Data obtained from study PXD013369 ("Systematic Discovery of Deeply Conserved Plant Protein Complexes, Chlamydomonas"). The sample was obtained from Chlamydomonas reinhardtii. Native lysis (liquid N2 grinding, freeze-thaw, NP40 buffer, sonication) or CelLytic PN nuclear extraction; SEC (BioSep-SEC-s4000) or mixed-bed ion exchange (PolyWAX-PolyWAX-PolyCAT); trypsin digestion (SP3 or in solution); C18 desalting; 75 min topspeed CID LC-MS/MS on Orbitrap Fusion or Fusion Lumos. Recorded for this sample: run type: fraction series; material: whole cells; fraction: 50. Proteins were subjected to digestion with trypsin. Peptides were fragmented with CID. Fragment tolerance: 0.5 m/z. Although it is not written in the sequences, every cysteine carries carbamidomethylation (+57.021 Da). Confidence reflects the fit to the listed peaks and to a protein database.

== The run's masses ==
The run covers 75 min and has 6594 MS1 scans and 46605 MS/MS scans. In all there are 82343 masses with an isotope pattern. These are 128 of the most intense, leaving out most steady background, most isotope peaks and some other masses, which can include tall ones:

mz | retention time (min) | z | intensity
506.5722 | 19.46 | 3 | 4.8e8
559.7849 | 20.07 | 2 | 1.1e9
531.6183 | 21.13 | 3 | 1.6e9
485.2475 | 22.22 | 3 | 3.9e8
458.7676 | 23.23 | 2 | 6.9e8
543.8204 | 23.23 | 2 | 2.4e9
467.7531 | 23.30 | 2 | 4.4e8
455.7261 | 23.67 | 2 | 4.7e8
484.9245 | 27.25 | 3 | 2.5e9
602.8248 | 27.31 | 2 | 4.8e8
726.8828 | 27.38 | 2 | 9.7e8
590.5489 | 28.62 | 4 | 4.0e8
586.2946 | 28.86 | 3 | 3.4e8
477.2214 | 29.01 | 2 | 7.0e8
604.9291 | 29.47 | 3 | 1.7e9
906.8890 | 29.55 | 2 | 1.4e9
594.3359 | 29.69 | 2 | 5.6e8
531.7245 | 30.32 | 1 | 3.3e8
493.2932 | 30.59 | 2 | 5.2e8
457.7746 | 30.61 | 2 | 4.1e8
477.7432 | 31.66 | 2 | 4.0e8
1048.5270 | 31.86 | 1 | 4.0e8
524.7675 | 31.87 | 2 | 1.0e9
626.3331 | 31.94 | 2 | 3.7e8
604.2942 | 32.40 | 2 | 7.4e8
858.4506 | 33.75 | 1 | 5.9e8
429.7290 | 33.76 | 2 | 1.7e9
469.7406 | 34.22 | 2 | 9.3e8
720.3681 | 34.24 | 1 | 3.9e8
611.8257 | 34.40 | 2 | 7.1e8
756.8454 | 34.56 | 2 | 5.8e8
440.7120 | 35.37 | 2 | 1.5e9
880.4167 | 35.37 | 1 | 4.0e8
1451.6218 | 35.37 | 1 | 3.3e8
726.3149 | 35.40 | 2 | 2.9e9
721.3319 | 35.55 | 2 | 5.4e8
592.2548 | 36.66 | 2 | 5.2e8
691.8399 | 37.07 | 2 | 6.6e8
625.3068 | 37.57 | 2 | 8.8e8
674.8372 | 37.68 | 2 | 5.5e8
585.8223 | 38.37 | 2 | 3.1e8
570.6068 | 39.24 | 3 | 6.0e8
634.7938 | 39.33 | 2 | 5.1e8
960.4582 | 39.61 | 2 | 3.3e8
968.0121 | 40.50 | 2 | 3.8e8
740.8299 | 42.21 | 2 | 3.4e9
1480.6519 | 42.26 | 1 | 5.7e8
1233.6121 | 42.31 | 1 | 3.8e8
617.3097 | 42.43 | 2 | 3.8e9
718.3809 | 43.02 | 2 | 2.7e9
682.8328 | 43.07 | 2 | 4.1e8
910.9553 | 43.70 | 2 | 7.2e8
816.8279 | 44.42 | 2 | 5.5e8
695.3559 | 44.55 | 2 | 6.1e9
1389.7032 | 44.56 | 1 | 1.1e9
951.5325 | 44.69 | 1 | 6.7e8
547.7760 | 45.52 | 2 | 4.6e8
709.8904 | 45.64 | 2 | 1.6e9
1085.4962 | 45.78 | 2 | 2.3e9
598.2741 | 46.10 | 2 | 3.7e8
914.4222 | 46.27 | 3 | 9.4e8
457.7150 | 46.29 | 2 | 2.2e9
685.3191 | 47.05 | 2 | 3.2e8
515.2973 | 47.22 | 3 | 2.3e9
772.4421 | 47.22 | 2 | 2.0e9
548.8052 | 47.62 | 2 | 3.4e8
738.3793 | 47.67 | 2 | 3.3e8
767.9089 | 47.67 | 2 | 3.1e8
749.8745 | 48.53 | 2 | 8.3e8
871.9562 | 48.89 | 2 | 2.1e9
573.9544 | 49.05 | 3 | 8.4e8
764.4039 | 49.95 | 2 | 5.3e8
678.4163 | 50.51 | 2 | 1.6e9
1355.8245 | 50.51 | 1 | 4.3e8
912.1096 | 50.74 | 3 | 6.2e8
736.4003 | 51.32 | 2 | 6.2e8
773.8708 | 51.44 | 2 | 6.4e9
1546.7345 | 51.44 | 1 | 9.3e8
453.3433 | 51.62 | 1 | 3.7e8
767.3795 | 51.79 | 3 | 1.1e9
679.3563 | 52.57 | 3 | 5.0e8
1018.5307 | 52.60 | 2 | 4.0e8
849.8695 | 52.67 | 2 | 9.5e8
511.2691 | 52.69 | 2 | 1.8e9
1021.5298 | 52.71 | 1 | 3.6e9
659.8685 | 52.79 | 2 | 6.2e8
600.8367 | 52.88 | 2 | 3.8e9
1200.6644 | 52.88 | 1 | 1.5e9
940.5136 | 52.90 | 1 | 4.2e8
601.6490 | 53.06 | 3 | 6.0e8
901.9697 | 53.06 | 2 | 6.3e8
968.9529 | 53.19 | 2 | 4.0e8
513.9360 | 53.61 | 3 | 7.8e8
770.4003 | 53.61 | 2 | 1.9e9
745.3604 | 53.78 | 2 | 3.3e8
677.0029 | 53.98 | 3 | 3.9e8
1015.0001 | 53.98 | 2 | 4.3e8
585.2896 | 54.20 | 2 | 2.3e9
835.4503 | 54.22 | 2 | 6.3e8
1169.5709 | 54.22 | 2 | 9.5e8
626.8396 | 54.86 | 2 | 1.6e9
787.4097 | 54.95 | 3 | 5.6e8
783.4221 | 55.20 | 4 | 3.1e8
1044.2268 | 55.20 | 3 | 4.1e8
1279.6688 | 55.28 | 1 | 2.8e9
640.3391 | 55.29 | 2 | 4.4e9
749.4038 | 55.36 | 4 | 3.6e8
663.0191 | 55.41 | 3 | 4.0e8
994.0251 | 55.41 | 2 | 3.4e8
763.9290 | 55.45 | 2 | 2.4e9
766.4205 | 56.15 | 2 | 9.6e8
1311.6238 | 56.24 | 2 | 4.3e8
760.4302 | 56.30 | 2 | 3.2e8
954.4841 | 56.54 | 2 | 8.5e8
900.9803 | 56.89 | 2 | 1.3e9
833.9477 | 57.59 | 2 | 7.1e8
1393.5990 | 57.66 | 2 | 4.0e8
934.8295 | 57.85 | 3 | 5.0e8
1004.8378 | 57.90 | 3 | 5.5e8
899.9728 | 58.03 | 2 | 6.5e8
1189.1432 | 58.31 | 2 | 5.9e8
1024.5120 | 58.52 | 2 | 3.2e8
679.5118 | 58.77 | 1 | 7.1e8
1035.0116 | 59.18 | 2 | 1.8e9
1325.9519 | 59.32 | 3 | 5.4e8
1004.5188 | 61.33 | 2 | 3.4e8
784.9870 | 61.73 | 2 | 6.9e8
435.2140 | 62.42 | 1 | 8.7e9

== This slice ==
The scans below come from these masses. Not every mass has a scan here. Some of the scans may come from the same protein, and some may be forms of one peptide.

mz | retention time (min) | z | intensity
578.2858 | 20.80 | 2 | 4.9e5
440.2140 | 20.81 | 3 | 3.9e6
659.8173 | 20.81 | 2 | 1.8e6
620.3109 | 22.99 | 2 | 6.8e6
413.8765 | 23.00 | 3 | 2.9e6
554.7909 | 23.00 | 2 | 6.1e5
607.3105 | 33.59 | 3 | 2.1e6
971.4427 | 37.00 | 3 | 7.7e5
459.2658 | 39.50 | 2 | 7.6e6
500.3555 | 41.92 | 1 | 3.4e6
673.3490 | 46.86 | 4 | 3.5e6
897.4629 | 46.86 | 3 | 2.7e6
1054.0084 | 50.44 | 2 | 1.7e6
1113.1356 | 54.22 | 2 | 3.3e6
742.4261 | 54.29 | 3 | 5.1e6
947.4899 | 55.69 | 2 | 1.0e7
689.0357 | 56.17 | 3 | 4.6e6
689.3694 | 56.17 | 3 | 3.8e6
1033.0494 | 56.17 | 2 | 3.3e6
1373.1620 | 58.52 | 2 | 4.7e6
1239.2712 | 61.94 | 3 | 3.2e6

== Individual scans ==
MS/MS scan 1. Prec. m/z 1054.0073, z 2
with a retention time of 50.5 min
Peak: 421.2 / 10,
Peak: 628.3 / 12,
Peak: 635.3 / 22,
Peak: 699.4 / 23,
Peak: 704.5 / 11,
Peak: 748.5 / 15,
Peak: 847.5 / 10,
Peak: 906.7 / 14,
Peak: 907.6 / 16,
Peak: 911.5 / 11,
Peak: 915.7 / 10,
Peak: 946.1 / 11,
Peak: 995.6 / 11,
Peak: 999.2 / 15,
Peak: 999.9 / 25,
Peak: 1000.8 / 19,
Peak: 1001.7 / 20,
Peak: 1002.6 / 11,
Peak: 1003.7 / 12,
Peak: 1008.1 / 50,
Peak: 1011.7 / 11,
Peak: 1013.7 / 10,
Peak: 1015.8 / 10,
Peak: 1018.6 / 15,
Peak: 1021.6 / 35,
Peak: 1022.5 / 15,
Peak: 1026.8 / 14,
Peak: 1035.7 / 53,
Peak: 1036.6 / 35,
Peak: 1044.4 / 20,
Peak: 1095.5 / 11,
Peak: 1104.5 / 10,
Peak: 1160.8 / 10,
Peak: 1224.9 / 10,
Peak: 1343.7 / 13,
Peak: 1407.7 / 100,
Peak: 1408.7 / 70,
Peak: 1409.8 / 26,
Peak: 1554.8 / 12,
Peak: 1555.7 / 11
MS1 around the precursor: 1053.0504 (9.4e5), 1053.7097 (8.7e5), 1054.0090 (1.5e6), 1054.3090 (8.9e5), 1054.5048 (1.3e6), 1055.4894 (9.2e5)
Proposed sequence: LYQYMPTNTM[Oxidation]VLTLGCGK selected as M+1 (prob. 90%)
Ions assigned:
y4 421.2
y6 635.3
b5 699.4
y13++ 704.5
y7 748.5
y8 847.5
y16-H2O++ 906.7
y16++ 915.7
b8 1011.7
prec-H2O++ 1044.4
y10 or b9-NH3 1095.5
y13 1407.7
y13 isotope 1408.7
b13-H2O 1554.8

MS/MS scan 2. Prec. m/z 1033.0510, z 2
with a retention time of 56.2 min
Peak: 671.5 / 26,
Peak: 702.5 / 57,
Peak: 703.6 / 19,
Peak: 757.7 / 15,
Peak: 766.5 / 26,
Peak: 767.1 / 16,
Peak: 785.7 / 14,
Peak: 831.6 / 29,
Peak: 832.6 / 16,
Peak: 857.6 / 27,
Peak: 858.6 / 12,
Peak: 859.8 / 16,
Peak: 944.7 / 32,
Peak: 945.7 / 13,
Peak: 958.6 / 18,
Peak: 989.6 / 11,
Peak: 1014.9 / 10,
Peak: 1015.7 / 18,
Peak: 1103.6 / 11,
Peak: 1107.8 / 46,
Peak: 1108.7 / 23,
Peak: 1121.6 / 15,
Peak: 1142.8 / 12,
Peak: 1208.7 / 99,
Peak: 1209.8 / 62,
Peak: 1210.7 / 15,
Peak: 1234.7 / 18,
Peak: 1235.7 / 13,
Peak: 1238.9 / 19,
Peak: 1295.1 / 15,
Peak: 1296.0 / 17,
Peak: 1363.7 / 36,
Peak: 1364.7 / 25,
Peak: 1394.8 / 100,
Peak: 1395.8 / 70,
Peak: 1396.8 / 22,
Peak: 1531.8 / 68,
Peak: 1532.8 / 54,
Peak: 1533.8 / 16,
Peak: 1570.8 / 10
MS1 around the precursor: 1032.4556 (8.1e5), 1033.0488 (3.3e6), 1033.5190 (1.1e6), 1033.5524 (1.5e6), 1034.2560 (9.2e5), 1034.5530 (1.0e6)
Proposed sequence: AYISVHWTYLEPFLVAR (prob. 99%)
Ions assigned:
b6 671.5
y6 702.5
y6 isotope 703.6
y12++ 766.5
y7 831.6
y7 isotope 832.6
b7 857.6
b7 isotope 858.6
y14++ 859.8
y8 944.7
y8 isotope 945.7
b8 958.6
b9-H2O 1103.6
y9 1107.8
y9 isotope 1108.7
b9 1121.6
y10 1208.7
y10 isotope 1209.8
b10 1234.7
b10 isotope 1235.7
b11 1363.7
b11 isotope 1364.7
y11 1394.8
y11 isotope 1395.8
y12 1531.8
y12 isotope 1532.8

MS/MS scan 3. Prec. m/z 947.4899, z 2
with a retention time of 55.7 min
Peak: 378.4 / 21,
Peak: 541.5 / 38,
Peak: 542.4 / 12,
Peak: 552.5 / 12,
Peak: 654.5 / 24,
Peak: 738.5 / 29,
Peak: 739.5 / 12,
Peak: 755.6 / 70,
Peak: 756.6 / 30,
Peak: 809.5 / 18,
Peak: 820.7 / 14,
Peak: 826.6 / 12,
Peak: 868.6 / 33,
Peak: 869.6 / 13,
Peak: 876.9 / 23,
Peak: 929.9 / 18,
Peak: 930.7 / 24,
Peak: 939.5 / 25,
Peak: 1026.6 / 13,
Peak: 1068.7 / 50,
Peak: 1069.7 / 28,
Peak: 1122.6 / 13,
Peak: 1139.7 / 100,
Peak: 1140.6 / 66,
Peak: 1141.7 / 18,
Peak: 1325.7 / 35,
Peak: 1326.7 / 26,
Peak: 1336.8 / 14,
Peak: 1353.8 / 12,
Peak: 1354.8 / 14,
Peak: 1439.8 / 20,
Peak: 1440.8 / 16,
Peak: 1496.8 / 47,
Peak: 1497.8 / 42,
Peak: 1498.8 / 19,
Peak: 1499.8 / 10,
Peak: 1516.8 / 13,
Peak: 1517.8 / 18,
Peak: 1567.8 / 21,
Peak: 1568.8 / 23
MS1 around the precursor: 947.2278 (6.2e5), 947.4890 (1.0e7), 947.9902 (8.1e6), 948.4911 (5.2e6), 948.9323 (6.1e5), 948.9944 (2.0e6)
Proposed sequence: AALAAGNWAEALTLYSSGK (prob. 99%)
Ions assigned:
y4 378.4
y5 541.5
y5 isotope 542.4
b7-NH3 552.5
y6 654.5
y7-NH3 or b8-NH3 738.5
y7 or b8 755.6
b9-NH3 809.5
b9 826.6
y8 868.6
y8 isotope 869.6
y17++ 876.9
b11 1026.6
y10 1068.7
y10 isotope 1069.7
b12-NH3 1122.6
y11 1139.7
y11 isotope 1140.6
y12 1325.7
y12 isotope 1326.7
b14-NH3 1336.8
b14 1353.8
y13 1439.8
y13 isotope 1440.8
y14 1496.8
y14 isotope 1497.8
b15 1516.8
y15 1567.8
y15 isotope 1568.8

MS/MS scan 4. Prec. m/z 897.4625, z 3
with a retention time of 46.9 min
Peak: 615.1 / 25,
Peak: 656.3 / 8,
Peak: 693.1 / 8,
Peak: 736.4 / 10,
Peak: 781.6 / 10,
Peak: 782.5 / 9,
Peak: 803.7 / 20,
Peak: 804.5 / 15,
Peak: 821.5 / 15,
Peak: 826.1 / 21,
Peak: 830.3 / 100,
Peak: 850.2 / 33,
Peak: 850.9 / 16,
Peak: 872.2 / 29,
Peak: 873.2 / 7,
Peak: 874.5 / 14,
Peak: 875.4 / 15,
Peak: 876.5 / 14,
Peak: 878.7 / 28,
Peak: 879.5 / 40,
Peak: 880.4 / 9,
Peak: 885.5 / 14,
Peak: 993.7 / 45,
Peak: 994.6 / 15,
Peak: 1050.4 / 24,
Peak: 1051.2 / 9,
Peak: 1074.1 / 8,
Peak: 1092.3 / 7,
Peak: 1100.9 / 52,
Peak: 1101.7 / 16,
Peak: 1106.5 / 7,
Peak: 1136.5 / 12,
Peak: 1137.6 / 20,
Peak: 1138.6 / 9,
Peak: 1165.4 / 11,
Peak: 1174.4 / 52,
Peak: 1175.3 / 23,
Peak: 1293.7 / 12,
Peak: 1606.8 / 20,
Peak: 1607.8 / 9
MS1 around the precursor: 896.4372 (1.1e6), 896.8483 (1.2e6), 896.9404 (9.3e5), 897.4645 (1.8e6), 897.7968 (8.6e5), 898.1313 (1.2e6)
Proposed sequence: DNIFTINETGLSGVPHIRPDATGHK selected as M+1 (prob. 90%)
Ions assigned:
y11++ 615.1
y13++ 693.1
y14++ 736.4
y16++ 821.5
y17++ 872.2
y19++ 993.7
y20++ 1050.4
y21++ 1100.9
y22++ 1174.4

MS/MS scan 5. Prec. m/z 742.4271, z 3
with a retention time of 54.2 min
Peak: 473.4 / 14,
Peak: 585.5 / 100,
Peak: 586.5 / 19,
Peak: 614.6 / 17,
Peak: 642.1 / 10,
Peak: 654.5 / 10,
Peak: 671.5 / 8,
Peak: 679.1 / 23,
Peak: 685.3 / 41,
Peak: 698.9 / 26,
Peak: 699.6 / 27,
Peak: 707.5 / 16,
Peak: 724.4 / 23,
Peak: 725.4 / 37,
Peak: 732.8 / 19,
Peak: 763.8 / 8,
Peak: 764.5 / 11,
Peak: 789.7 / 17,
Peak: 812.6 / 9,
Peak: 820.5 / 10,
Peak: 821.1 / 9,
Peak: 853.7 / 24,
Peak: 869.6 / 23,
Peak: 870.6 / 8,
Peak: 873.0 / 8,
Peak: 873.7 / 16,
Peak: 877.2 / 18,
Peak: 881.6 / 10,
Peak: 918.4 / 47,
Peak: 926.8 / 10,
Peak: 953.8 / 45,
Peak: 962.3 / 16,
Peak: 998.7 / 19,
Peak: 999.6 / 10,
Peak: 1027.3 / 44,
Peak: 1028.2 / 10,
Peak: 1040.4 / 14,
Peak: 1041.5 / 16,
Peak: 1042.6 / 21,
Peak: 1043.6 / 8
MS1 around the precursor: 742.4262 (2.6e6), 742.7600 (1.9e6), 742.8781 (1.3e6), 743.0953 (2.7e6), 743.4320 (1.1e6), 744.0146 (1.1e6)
Proposed sequence: TAFAEQNRPLVEGLILVAGVK (prob. 99%)
Ions assigned:
y5 473.4
b11++ 614.6
y13++ 654.5
b12++ 679.1
y19+++ 685.3
y7 699.6
b13++ 707.5
y14++ 732.8
y15++ 789.7
y8 812.6
b15++ 820.5
y16++ 853.7
y9 869.6
y9 isotope 870.6
b16++ 877.2
y17++ or b8 918.4
b17++ 926.8
y18++ 953.8
b18++ 962.3
y10 998.7
y10 isotope 999.6
y19++ 1027.3
b20++ 1040.4

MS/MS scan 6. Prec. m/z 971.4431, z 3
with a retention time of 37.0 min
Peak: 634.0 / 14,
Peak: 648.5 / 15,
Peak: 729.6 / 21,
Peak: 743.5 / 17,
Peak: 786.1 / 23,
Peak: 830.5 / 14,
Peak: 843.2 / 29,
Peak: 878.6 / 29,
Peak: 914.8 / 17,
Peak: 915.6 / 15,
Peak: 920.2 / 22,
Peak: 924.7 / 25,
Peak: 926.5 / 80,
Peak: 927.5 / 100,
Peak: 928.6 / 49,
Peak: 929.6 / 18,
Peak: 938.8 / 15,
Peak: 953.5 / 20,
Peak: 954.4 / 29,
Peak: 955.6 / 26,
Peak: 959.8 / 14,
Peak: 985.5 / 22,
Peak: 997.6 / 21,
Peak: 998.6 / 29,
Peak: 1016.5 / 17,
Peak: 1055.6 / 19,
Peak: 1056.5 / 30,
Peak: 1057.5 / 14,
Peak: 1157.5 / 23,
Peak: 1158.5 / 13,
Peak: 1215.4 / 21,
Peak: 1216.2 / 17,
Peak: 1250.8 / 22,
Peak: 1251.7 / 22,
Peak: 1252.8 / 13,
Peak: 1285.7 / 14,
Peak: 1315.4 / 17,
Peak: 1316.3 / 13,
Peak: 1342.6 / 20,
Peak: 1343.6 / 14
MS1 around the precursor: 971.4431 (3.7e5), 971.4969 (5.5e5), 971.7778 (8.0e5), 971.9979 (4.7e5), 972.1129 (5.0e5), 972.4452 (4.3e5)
Proposed sequence: unassigned

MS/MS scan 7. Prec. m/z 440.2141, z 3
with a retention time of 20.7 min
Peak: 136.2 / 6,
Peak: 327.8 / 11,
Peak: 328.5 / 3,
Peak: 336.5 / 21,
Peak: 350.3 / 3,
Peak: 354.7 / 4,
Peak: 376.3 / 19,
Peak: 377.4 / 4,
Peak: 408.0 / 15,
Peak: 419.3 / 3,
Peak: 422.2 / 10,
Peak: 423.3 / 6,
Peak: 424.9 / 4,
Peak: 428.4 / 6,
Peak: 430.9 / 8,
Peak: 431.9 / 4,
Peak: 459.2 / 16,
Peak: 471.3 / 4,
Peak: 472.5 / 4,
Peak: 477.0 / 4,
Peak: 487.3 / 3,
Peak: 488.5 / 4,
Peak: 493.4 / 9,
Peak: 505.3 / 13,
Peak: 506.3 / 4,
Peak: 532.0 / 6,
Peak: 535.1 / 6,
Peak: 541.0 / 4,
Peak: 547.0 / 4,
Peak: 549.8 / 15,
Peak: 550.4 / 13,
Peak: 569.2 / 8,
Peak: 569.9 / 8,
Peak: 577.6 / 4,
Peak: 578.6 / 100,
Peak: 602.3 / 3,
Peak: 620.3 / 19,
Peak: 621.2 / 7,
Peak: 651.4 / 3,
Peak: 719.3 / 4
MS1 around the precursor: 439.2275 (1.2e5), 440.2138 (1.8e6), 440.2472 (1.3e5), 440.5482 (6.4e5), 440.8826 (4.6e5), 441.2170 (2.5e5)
Proposed sequence: YGLHEVDEGATK (prob. 99%)
Ions assigned:
b6++ 350.3
y4 376.3
y4 isotope 377.4
b7++ 408.0
y8++ 424.9
b4 471.3
b8++ 472.5
y5-H2O 487.3
y9++ 493.4
y5 505.3
y5 isotope 506.3
y10++ 549.8
y11++ 578.6
y6 620.3
y6 isotope 621.2
y7 719.3

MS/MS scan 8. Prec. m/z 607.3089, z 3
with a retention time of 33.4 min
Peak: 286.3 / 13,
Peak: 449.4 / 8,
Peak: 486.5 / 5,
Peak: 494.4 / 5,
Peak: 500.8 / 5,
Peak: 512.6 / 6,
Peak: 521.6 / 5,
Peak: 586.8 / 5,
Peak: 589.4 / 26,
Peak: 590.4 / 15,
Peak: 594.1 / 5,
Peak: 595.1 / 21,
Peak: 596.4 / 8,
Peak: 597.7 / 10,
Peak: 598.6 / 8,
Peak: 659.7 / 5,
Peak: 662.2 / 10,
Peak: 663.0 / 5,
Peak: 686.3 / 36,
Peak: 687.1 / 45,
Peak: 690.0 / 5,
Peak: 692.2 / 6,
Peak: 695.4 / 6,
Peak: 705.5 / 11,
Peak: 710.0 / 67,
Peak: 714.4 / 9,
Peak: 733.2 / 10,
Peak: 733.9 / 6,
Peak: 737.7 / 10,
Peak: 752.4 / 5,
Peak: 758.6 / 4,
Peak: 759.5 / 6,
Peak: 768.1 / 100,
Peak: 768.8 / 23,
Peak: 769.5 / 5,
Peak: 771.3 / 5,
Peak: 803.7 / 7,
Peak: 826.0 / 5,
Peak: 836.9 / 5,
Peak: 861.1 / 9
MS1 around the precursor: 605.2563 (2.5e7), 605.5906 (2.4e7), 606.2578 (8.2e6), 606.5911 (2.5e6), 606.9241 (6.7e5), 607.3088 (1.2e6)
Proposed sequence: none found

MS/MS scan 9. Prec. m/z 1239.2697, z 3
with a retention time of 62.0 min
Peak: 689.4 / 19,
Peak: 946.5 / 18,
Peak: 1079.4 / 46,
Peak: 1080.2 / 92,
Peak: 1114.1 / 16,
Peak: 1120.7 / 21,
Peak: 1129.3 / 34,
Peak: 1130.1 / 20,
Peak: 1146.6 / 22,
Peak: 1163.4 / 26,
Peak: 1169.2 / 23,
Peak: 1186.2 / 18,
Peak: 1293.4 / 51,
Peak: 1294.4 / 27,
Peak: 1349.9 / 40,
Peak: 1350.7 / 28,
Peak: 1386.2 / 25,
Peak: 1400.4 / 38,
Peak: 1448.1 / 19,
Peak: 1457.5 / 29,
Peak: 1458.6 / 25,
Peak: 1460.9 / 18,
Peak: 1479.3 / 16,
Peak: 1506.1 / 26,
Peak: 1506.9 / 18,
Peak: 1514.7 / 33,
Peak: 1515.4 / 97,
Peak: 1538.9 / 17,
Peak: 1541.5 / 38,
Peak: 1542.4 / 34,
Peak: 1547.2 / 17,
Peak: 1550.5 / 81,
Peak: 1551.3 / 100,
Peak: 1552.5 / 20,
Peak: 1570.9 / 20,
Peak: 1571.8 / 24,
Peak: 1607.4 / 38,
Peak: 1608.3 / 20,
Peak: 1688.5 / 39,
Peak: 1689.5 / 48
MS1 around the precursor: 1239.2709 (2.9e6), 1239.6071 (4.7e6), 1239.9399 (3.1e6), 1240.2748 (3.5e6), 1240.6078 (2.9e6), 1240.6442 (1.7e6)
Proposed sequence: IVQYLADNTLTNLVGDADGASHSVDEAWALWTGGR (prob. 90%)
Ions assigned:
y6 689.4
y8 946.5
y21++ 1079.4
y22++ 1129.3
y10 1146.6
y25++ 1293.4
y26++ 1349.9
y27++ 1400.4
y28++ 1457.5
y29++ or b29++ 1514.7
y30++ 1550.5
b30++ 1570.9
y32++ 1688.5

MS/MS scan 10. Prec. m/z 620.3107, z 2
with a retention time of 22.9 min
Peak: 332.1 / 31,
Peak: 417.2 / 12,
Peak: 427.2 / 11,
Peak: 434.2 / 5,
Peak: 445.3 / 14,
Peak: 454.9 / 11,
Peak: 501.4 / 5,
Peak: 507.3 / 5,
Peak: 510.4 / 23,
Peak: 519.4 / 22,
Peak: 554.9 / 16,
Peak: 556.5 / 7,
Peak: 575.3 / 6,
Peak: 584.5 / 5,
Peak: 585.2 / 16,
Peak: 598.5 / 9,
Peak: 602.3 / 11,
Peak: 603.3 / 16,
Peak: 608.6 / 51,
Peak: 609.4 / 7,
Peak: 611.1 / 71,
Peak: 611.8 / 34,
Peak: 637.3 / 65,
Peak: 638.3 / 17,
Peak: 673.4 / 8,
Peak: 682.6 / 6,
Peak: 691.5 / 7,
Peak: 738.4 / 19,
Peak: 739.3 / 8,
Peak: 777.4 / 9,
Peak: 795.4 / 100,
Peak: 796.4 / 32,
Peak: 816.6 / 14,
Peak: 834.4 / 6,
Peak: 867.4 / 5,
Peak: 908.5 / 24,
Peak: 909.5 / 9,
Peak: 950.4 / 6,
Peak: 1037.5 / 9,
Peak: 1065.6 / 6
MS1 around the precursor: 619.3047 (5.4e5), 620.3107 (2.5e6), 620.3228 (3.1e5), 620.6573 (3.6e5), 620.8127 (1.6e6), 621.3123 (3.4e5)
Proposed sequence: MAEIGTPIHDR (prob. 99%)
Ions assigned:
b3 332.1
a4 417.2
y3 or b4-H2O 427.2
b4 445.3
y8++ 454.9
y9-H2O++ 510.4
y9++ 519.4
y10++ 554.9
a6 575.3
b6-H2O 585.2
b6 603.3
prec-H2O++ 611.1
y5 637.3
y5 isotope 638.3
y6 738.4
y6 isotope 739.3
y7-H2O 777.4
y7 795.4
y7 isotope 796.4
y8 908.5
y8 isotope 909.5
b9 950.4
y9 1037.5
b10 1065.6

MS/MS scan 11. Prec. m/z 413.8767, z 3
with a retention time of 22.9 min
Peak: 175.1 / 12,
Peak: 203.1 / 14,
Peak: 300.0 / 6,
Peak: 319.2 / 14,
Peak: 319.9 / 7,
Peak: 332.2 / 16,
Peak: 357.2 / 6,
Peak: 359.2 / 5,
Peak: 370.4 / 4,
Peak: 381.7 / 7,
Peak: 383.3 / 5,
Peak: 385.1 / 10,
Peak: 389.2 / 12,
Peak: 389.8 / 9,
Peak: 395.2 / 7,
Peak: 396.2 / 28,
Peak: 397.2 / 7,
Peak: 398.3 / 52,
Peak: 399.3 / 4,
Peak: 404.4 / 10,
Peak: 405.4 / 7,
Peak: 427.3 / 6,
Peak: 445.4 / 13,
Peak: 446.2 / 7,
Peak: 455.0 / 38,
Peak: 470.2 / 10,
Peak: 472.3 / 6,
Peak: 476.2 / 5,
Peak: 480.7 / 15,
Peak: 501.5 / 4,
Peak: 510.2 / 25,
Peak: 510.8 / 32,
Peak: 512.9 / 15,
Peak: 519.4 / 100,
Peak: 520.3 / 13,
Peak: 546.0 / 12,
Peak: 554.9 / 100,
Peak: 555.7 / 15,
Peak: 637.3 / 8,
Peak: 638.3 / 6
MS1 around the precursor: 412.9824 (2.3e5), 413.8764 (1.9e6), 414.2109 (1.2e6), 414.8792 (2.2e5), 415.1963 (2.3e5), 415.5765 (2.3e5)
The same neutral mass as scan 10, at another charge and at about the same time. Recurring here: that scan's b3, y5, y8++, y9++ and y10++.
Proposed sequence: MAEIGTPIHDR (prob. 99%)
Ions assigned:
y1 175.1
b2 203.1
y5++ 319.2
b3 332.2
y7-H2O++ 389.2
y7++ 398.3
y8++ 455.0
y9-H2O++ 510.2
y9++ 519.4
y10++ 554.9
y5 637.3

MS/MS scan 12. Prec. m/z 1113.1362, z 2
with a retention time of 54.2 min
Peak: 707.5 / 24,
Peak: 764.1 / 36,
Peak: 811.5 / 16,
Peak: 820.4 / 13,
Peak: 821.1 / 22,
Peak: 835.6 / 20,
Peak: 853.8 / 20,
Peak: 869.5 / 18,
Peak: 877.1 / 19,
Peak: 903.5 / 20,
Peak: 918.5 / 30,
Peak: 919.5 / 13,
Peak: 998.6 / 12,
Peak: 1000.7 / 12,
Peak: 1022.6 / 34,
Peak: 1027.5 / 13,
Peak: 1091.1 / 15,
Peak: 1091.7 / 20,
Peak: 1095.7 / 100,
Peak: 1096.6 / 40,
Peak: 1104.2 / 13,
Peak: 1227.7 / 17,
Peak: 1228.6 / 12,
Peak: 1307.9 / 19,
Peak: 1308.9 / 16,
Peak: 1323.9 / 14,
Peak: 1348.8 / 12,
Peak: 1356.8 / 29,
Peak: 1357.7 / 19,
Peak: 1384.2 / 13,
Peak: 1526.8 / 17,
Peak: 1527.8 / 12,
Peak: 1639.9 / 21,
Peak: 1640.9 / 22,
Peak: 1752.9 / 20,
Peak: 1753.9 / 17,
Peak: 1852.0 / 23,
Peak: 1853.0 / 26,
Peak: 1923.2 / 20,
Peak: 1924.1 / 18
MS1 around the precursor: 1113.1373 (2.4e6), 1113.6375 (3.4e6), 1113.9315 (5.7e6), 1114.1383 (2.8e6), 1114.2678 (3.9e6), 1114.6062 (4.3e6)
Same neutral mass as scan 5, at another charge and at about the same time. Recurring here: that scan's b13++, b16++, y9, y10 and y16++.
Proposed sequence: TAFAEQNRPLVEGLILVAGVK (prob. 99%)
Ions assigned:
b13++ 707.5
b14++ 764.1
y16++ 853.8
y9 869.5
b16++ 877.1
b8 918.5
b8 isotope 919.5
y10 998.6
prec-H2O++ 1104.2
b11 1227.7
b11 isotope 1228.6
y13 1307.9
y13 isotope 1308.9
b12 1356.8
b12 isotope 1357.7
b14 1526.8
b14 isotope 1527.8
b15 1639.9
b15 isotope 1640.9
b16 1752.9
b16 isotope 1753.9
b17 1852.0
b17 isotope 1853.0
b18 1923.2
b18 isotope 1924.1

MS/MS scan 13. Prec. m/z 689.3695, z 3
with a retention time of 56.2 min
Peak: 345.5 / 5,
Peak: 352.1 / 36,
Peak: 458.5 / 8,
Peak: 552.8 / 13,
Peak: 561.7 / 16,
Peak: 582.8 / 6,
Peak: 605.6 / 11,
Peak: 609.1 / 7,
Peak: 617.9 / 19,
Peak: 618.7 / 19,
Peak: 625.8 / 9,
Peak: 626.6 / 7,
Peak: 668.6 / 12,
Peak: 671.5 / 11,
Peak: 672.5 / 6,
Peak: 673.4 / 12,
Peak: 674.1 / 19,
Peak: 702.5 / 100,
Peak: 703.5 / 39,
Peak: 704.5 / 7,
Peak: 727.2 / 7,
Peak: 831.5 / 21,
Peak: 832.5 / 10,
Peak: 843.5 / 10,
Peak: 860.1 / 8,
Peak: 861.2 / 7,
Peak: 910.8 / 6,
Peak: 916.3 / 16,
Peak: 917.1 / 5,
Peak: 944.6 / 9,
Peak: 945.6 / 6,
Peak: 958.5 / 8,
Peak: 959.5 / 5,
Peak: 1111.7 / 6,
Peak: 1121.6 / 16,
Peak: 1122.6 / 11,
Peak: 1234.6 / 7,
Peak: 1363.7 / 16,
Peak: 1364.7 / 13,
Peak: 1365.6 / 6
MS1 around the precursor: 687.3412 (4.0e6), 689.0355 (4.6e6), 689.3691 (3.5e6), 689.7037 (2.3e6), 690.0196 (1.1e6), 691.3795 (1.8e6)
Proposed sequence: AYISVHWTYLEPFLVAR selected as M+1 (prob. 99%)
Ions assigned:
y3 345.5
y6++ 352.1
y4 458.5
b9++ 561.7
b10++ 617.9
b6 671.5
b6 isotope 672.5
b11-H2O++ 673.4
y6 702.5
y6 isotope 703.5
y7 831.5
y7 isotope 832.5
b15++ 910.8
y15++ 916.3
y8 944.6
y8 isotope 945.6
b8 958.5
b8 isotope 959.5
b9 1121.6
b9 isotope 1122.6
b10 1234.6
b11 1363.7
b11 isotope 1364.7

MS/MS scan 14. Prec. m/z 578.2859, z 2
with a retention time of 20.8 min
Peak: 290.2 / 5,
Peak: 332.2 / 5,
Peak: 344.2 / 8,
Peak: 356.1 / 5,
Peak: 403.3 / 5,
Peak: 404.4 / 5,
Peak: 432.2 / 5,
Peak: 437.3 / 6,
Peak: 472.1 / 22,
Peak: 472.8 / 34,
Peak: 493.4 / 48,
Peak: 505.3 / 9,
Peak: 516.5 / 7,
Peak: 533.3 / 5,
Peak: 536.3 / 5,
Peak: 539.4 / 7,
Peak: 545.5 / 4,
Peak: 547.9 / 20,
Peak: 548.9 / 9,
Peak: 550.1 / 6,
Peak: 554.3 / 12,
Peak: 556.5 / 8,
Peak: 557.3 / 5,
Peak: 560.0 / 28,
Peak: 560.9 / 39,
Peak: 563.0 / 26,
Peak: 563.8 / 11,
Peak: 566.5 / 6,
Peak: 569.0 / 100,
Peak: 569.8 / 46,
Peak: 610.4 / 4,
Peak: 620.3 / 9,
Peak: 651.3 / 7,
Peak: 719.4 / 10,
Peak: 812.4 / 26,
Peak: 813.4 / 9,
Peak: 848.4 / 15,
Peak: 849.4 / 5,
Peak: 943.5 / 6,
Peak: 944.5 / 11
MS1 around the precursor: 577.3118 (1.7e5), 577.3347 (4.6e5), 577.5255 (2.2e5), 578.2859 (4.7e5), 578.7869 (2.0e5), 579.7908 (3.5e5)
Against scan 7, this peptide measures about 163.06 Da lighter. The two peak together, so the shorter may have broken off the longer in the ion source. The peaks in common include scan 7's y5, y6, y7 and y9++.
Proposed sequence: GLHEVDEGATK (prob. 99%)
Ions assigned:
b3-H2O 290.2
b4 437.3
y9++ 493.4
y5 505.3
b5 536.3
prec-H2O++ 569.0
y6 620.3
b6 651.3
y7 719.4
y8 848.4
y8 isotope 849.4

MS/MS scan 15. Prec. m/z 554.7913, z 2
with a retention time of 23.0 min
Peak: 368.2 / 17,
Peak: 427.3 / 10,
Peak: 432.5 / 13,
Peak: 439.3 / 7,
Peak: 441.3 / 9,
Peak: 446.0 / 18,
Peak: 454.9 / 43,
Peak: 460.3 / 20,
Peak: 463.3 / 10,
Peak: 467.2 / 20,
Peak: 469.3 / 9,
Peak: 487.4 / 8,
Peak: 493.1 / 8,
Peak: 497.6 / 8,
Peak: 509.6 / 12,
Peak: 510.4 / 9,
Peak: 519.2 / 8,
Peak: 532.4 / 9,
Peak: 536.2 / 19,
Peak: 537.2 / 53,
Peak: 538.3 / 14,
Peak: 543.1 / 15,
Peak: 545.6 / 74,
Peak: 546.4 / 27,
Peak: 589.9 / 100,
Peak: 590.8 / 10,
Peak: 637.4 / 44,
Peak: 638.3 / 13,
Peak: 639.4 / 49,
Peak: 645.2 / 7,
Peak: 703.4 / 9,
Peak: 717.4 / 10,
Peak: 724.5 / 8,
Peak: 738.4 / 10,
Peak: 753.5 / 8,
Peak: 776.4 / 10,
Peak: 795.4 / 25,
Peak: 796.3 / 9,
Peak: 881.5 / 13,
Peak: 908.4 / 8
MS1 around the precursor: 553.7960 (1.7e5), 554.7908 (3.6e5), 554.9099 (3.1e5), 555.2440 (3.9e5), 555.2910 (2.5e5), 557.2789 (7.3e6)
Relative to scan 10, this peptide measures about 131.04 Da lighter. The two peak together, so the shorter may have broken off the longer in the ion source. Shared peaks include that scan's y5, y6, y7, y8 and y8++.
Proposed sequence: AEIGTPIHDR (prob. 99%)
Ions assigned:
y3 427.3
y8++ 454.9
prec-H2O++ 545.6
y5 637.4
y5 isotope 638.3
y6 738.4
y7 795.4
y7 isotope 796.3
y8 908.4

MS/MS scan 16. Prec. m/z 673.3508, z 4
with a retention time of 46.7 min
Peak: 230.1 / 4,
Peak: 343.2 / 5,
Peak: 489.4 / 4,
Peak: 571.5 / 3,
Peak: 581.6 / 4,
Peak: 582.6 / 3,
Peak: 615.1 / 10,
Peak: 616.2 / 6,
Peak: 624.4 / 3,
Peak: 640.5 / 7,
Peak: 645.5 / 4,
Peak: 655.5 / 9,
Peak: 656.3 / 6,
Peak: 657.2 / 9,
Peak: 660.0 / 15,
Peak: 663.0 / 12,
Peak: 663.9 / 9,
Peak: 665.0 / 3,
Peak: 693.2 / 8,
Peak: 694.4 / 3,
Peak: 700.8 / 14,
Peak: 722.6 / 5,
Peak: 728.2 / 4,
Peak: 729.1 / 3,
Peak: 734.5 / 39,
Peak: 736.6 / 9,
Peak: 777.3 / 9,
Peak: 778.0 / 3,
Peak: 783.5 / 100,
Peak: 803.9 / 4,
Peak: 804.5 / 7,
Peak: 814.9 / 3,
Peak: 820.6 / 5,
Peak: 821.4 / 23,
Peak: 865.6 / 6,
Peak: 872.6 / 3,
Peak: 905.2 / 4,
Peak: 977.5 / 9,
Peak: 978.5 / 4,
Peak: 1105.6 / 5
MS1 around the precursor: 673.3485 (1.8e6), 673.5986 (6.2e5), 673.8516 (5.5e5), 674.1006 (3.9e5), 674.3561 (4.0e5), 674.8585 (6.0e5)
Proposed sequence: DNIFTINETGLSGVPHIRPDATGHK selected as M+1 (prob. 98%)
Ions assigned:
b2 230.1
b3 343.2
y11++ 615.1
y12-H2O++ 655.5
y19-H2O+++ or y19-NH3+++ 657.2
y19+++ 663.0
y13++ 693.2
y20+++ 700.8
b14-H2O++ 722.6
y21+++ 734.5
y14++ 736.6
y22-H2O+++ 777.3
y22+++ 783.5
y16++ 821.4
b17++ 905.2
y9-NH3 977.5
y9-NH3 isotope 978.5
b10 1105.6

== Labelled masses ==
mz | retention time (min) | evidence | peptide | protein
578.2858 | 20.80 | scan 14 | GLHEVDEGATK | Uncharacterized protein (A8IYA1)
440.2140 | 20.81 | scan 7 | YGLHEVDEGATK | Uncharacterized protein (A8IYA1)
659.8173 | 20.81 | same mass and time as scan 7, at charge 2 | YGLHEVDEGATK | Uncharacterized protein (A8IYA1)
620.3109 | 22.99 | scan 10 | MAEIGTPIHDR | Uncharacterized protein (A8IYA1)
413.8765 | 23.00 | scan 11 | MAEIGTPIHDR | Uncharacterized protein (A8IYA1)
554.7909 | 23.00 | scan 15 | AEIGTPIHDR | Uncharacterized protein (A8IYA1)
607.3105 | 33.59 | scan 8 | no label | -
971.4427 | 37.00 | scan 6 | no label | -
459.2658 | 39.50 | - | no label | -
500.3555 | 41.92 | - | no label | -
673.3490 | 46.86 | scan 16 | DNIFTINETGLSGVPHIRPDATGHK selected as M+1 | a variant or close relative of Uncharacterized protein (A8IZR1)
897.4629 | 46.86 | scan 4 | DNIFTINETGLSGVPHIRPDATGHK selected as M+1 | a variant or close relative of Uncharacterized protein (A8IZR1)
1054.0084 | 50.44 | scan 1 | LYQYMPTNTM[Oxidation]VLTLGCGK selected as M+1 | a variant or close relative of Uncharacterized protein (A8IZR1)
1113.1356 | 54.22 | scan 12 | TAFAEQNRPLVEGLILVAGVK | Uncharacterized protein (A8IYA1)
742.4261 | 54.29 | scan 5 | TAFAEQNRPLVEGLILVAGVK | Uncharacterized protein (A8IYA1)
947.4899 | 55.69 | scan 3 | AALAAGNWAEALTLYSSGK | Uncharacterized protein (A8IYA1)
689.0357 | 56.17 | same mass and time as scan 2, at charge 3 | AYISVHWTYLEPFLVAR | Uncharacterized protein (A8IYA1)
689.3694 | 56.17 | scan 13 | AYISVHWTYLEPFLVAR selected as M+1 | Uncharacterized protein (A8IYA1)
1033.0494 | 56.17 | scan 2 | AYISVHWTYLEPFLVAR | Uncharacterized protein (A8IYA1)
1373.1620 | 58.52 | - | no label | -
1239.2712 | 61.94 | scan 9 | IVQYLADNTLTNLVGDADGASHSVDEAWALWTGGR | Uncharacterized protein (A8IYA1)

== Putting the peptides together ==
- Scans 1, 4 and 16: 2 peptides of Uncharacterized protein (CHLRE_09g391450v5, A8IZR1) or of its close relatives.
- Scans 2, 3, 5, 7, 9, 10, 11, 12, 13, 14 and 15: 8 peptides of Uncharacterized protein (CHLRE_12g546600v5, A8IYA1). These scans cover residues 56-74, 118-185, 284-300 and 339-349 of its 363 residues.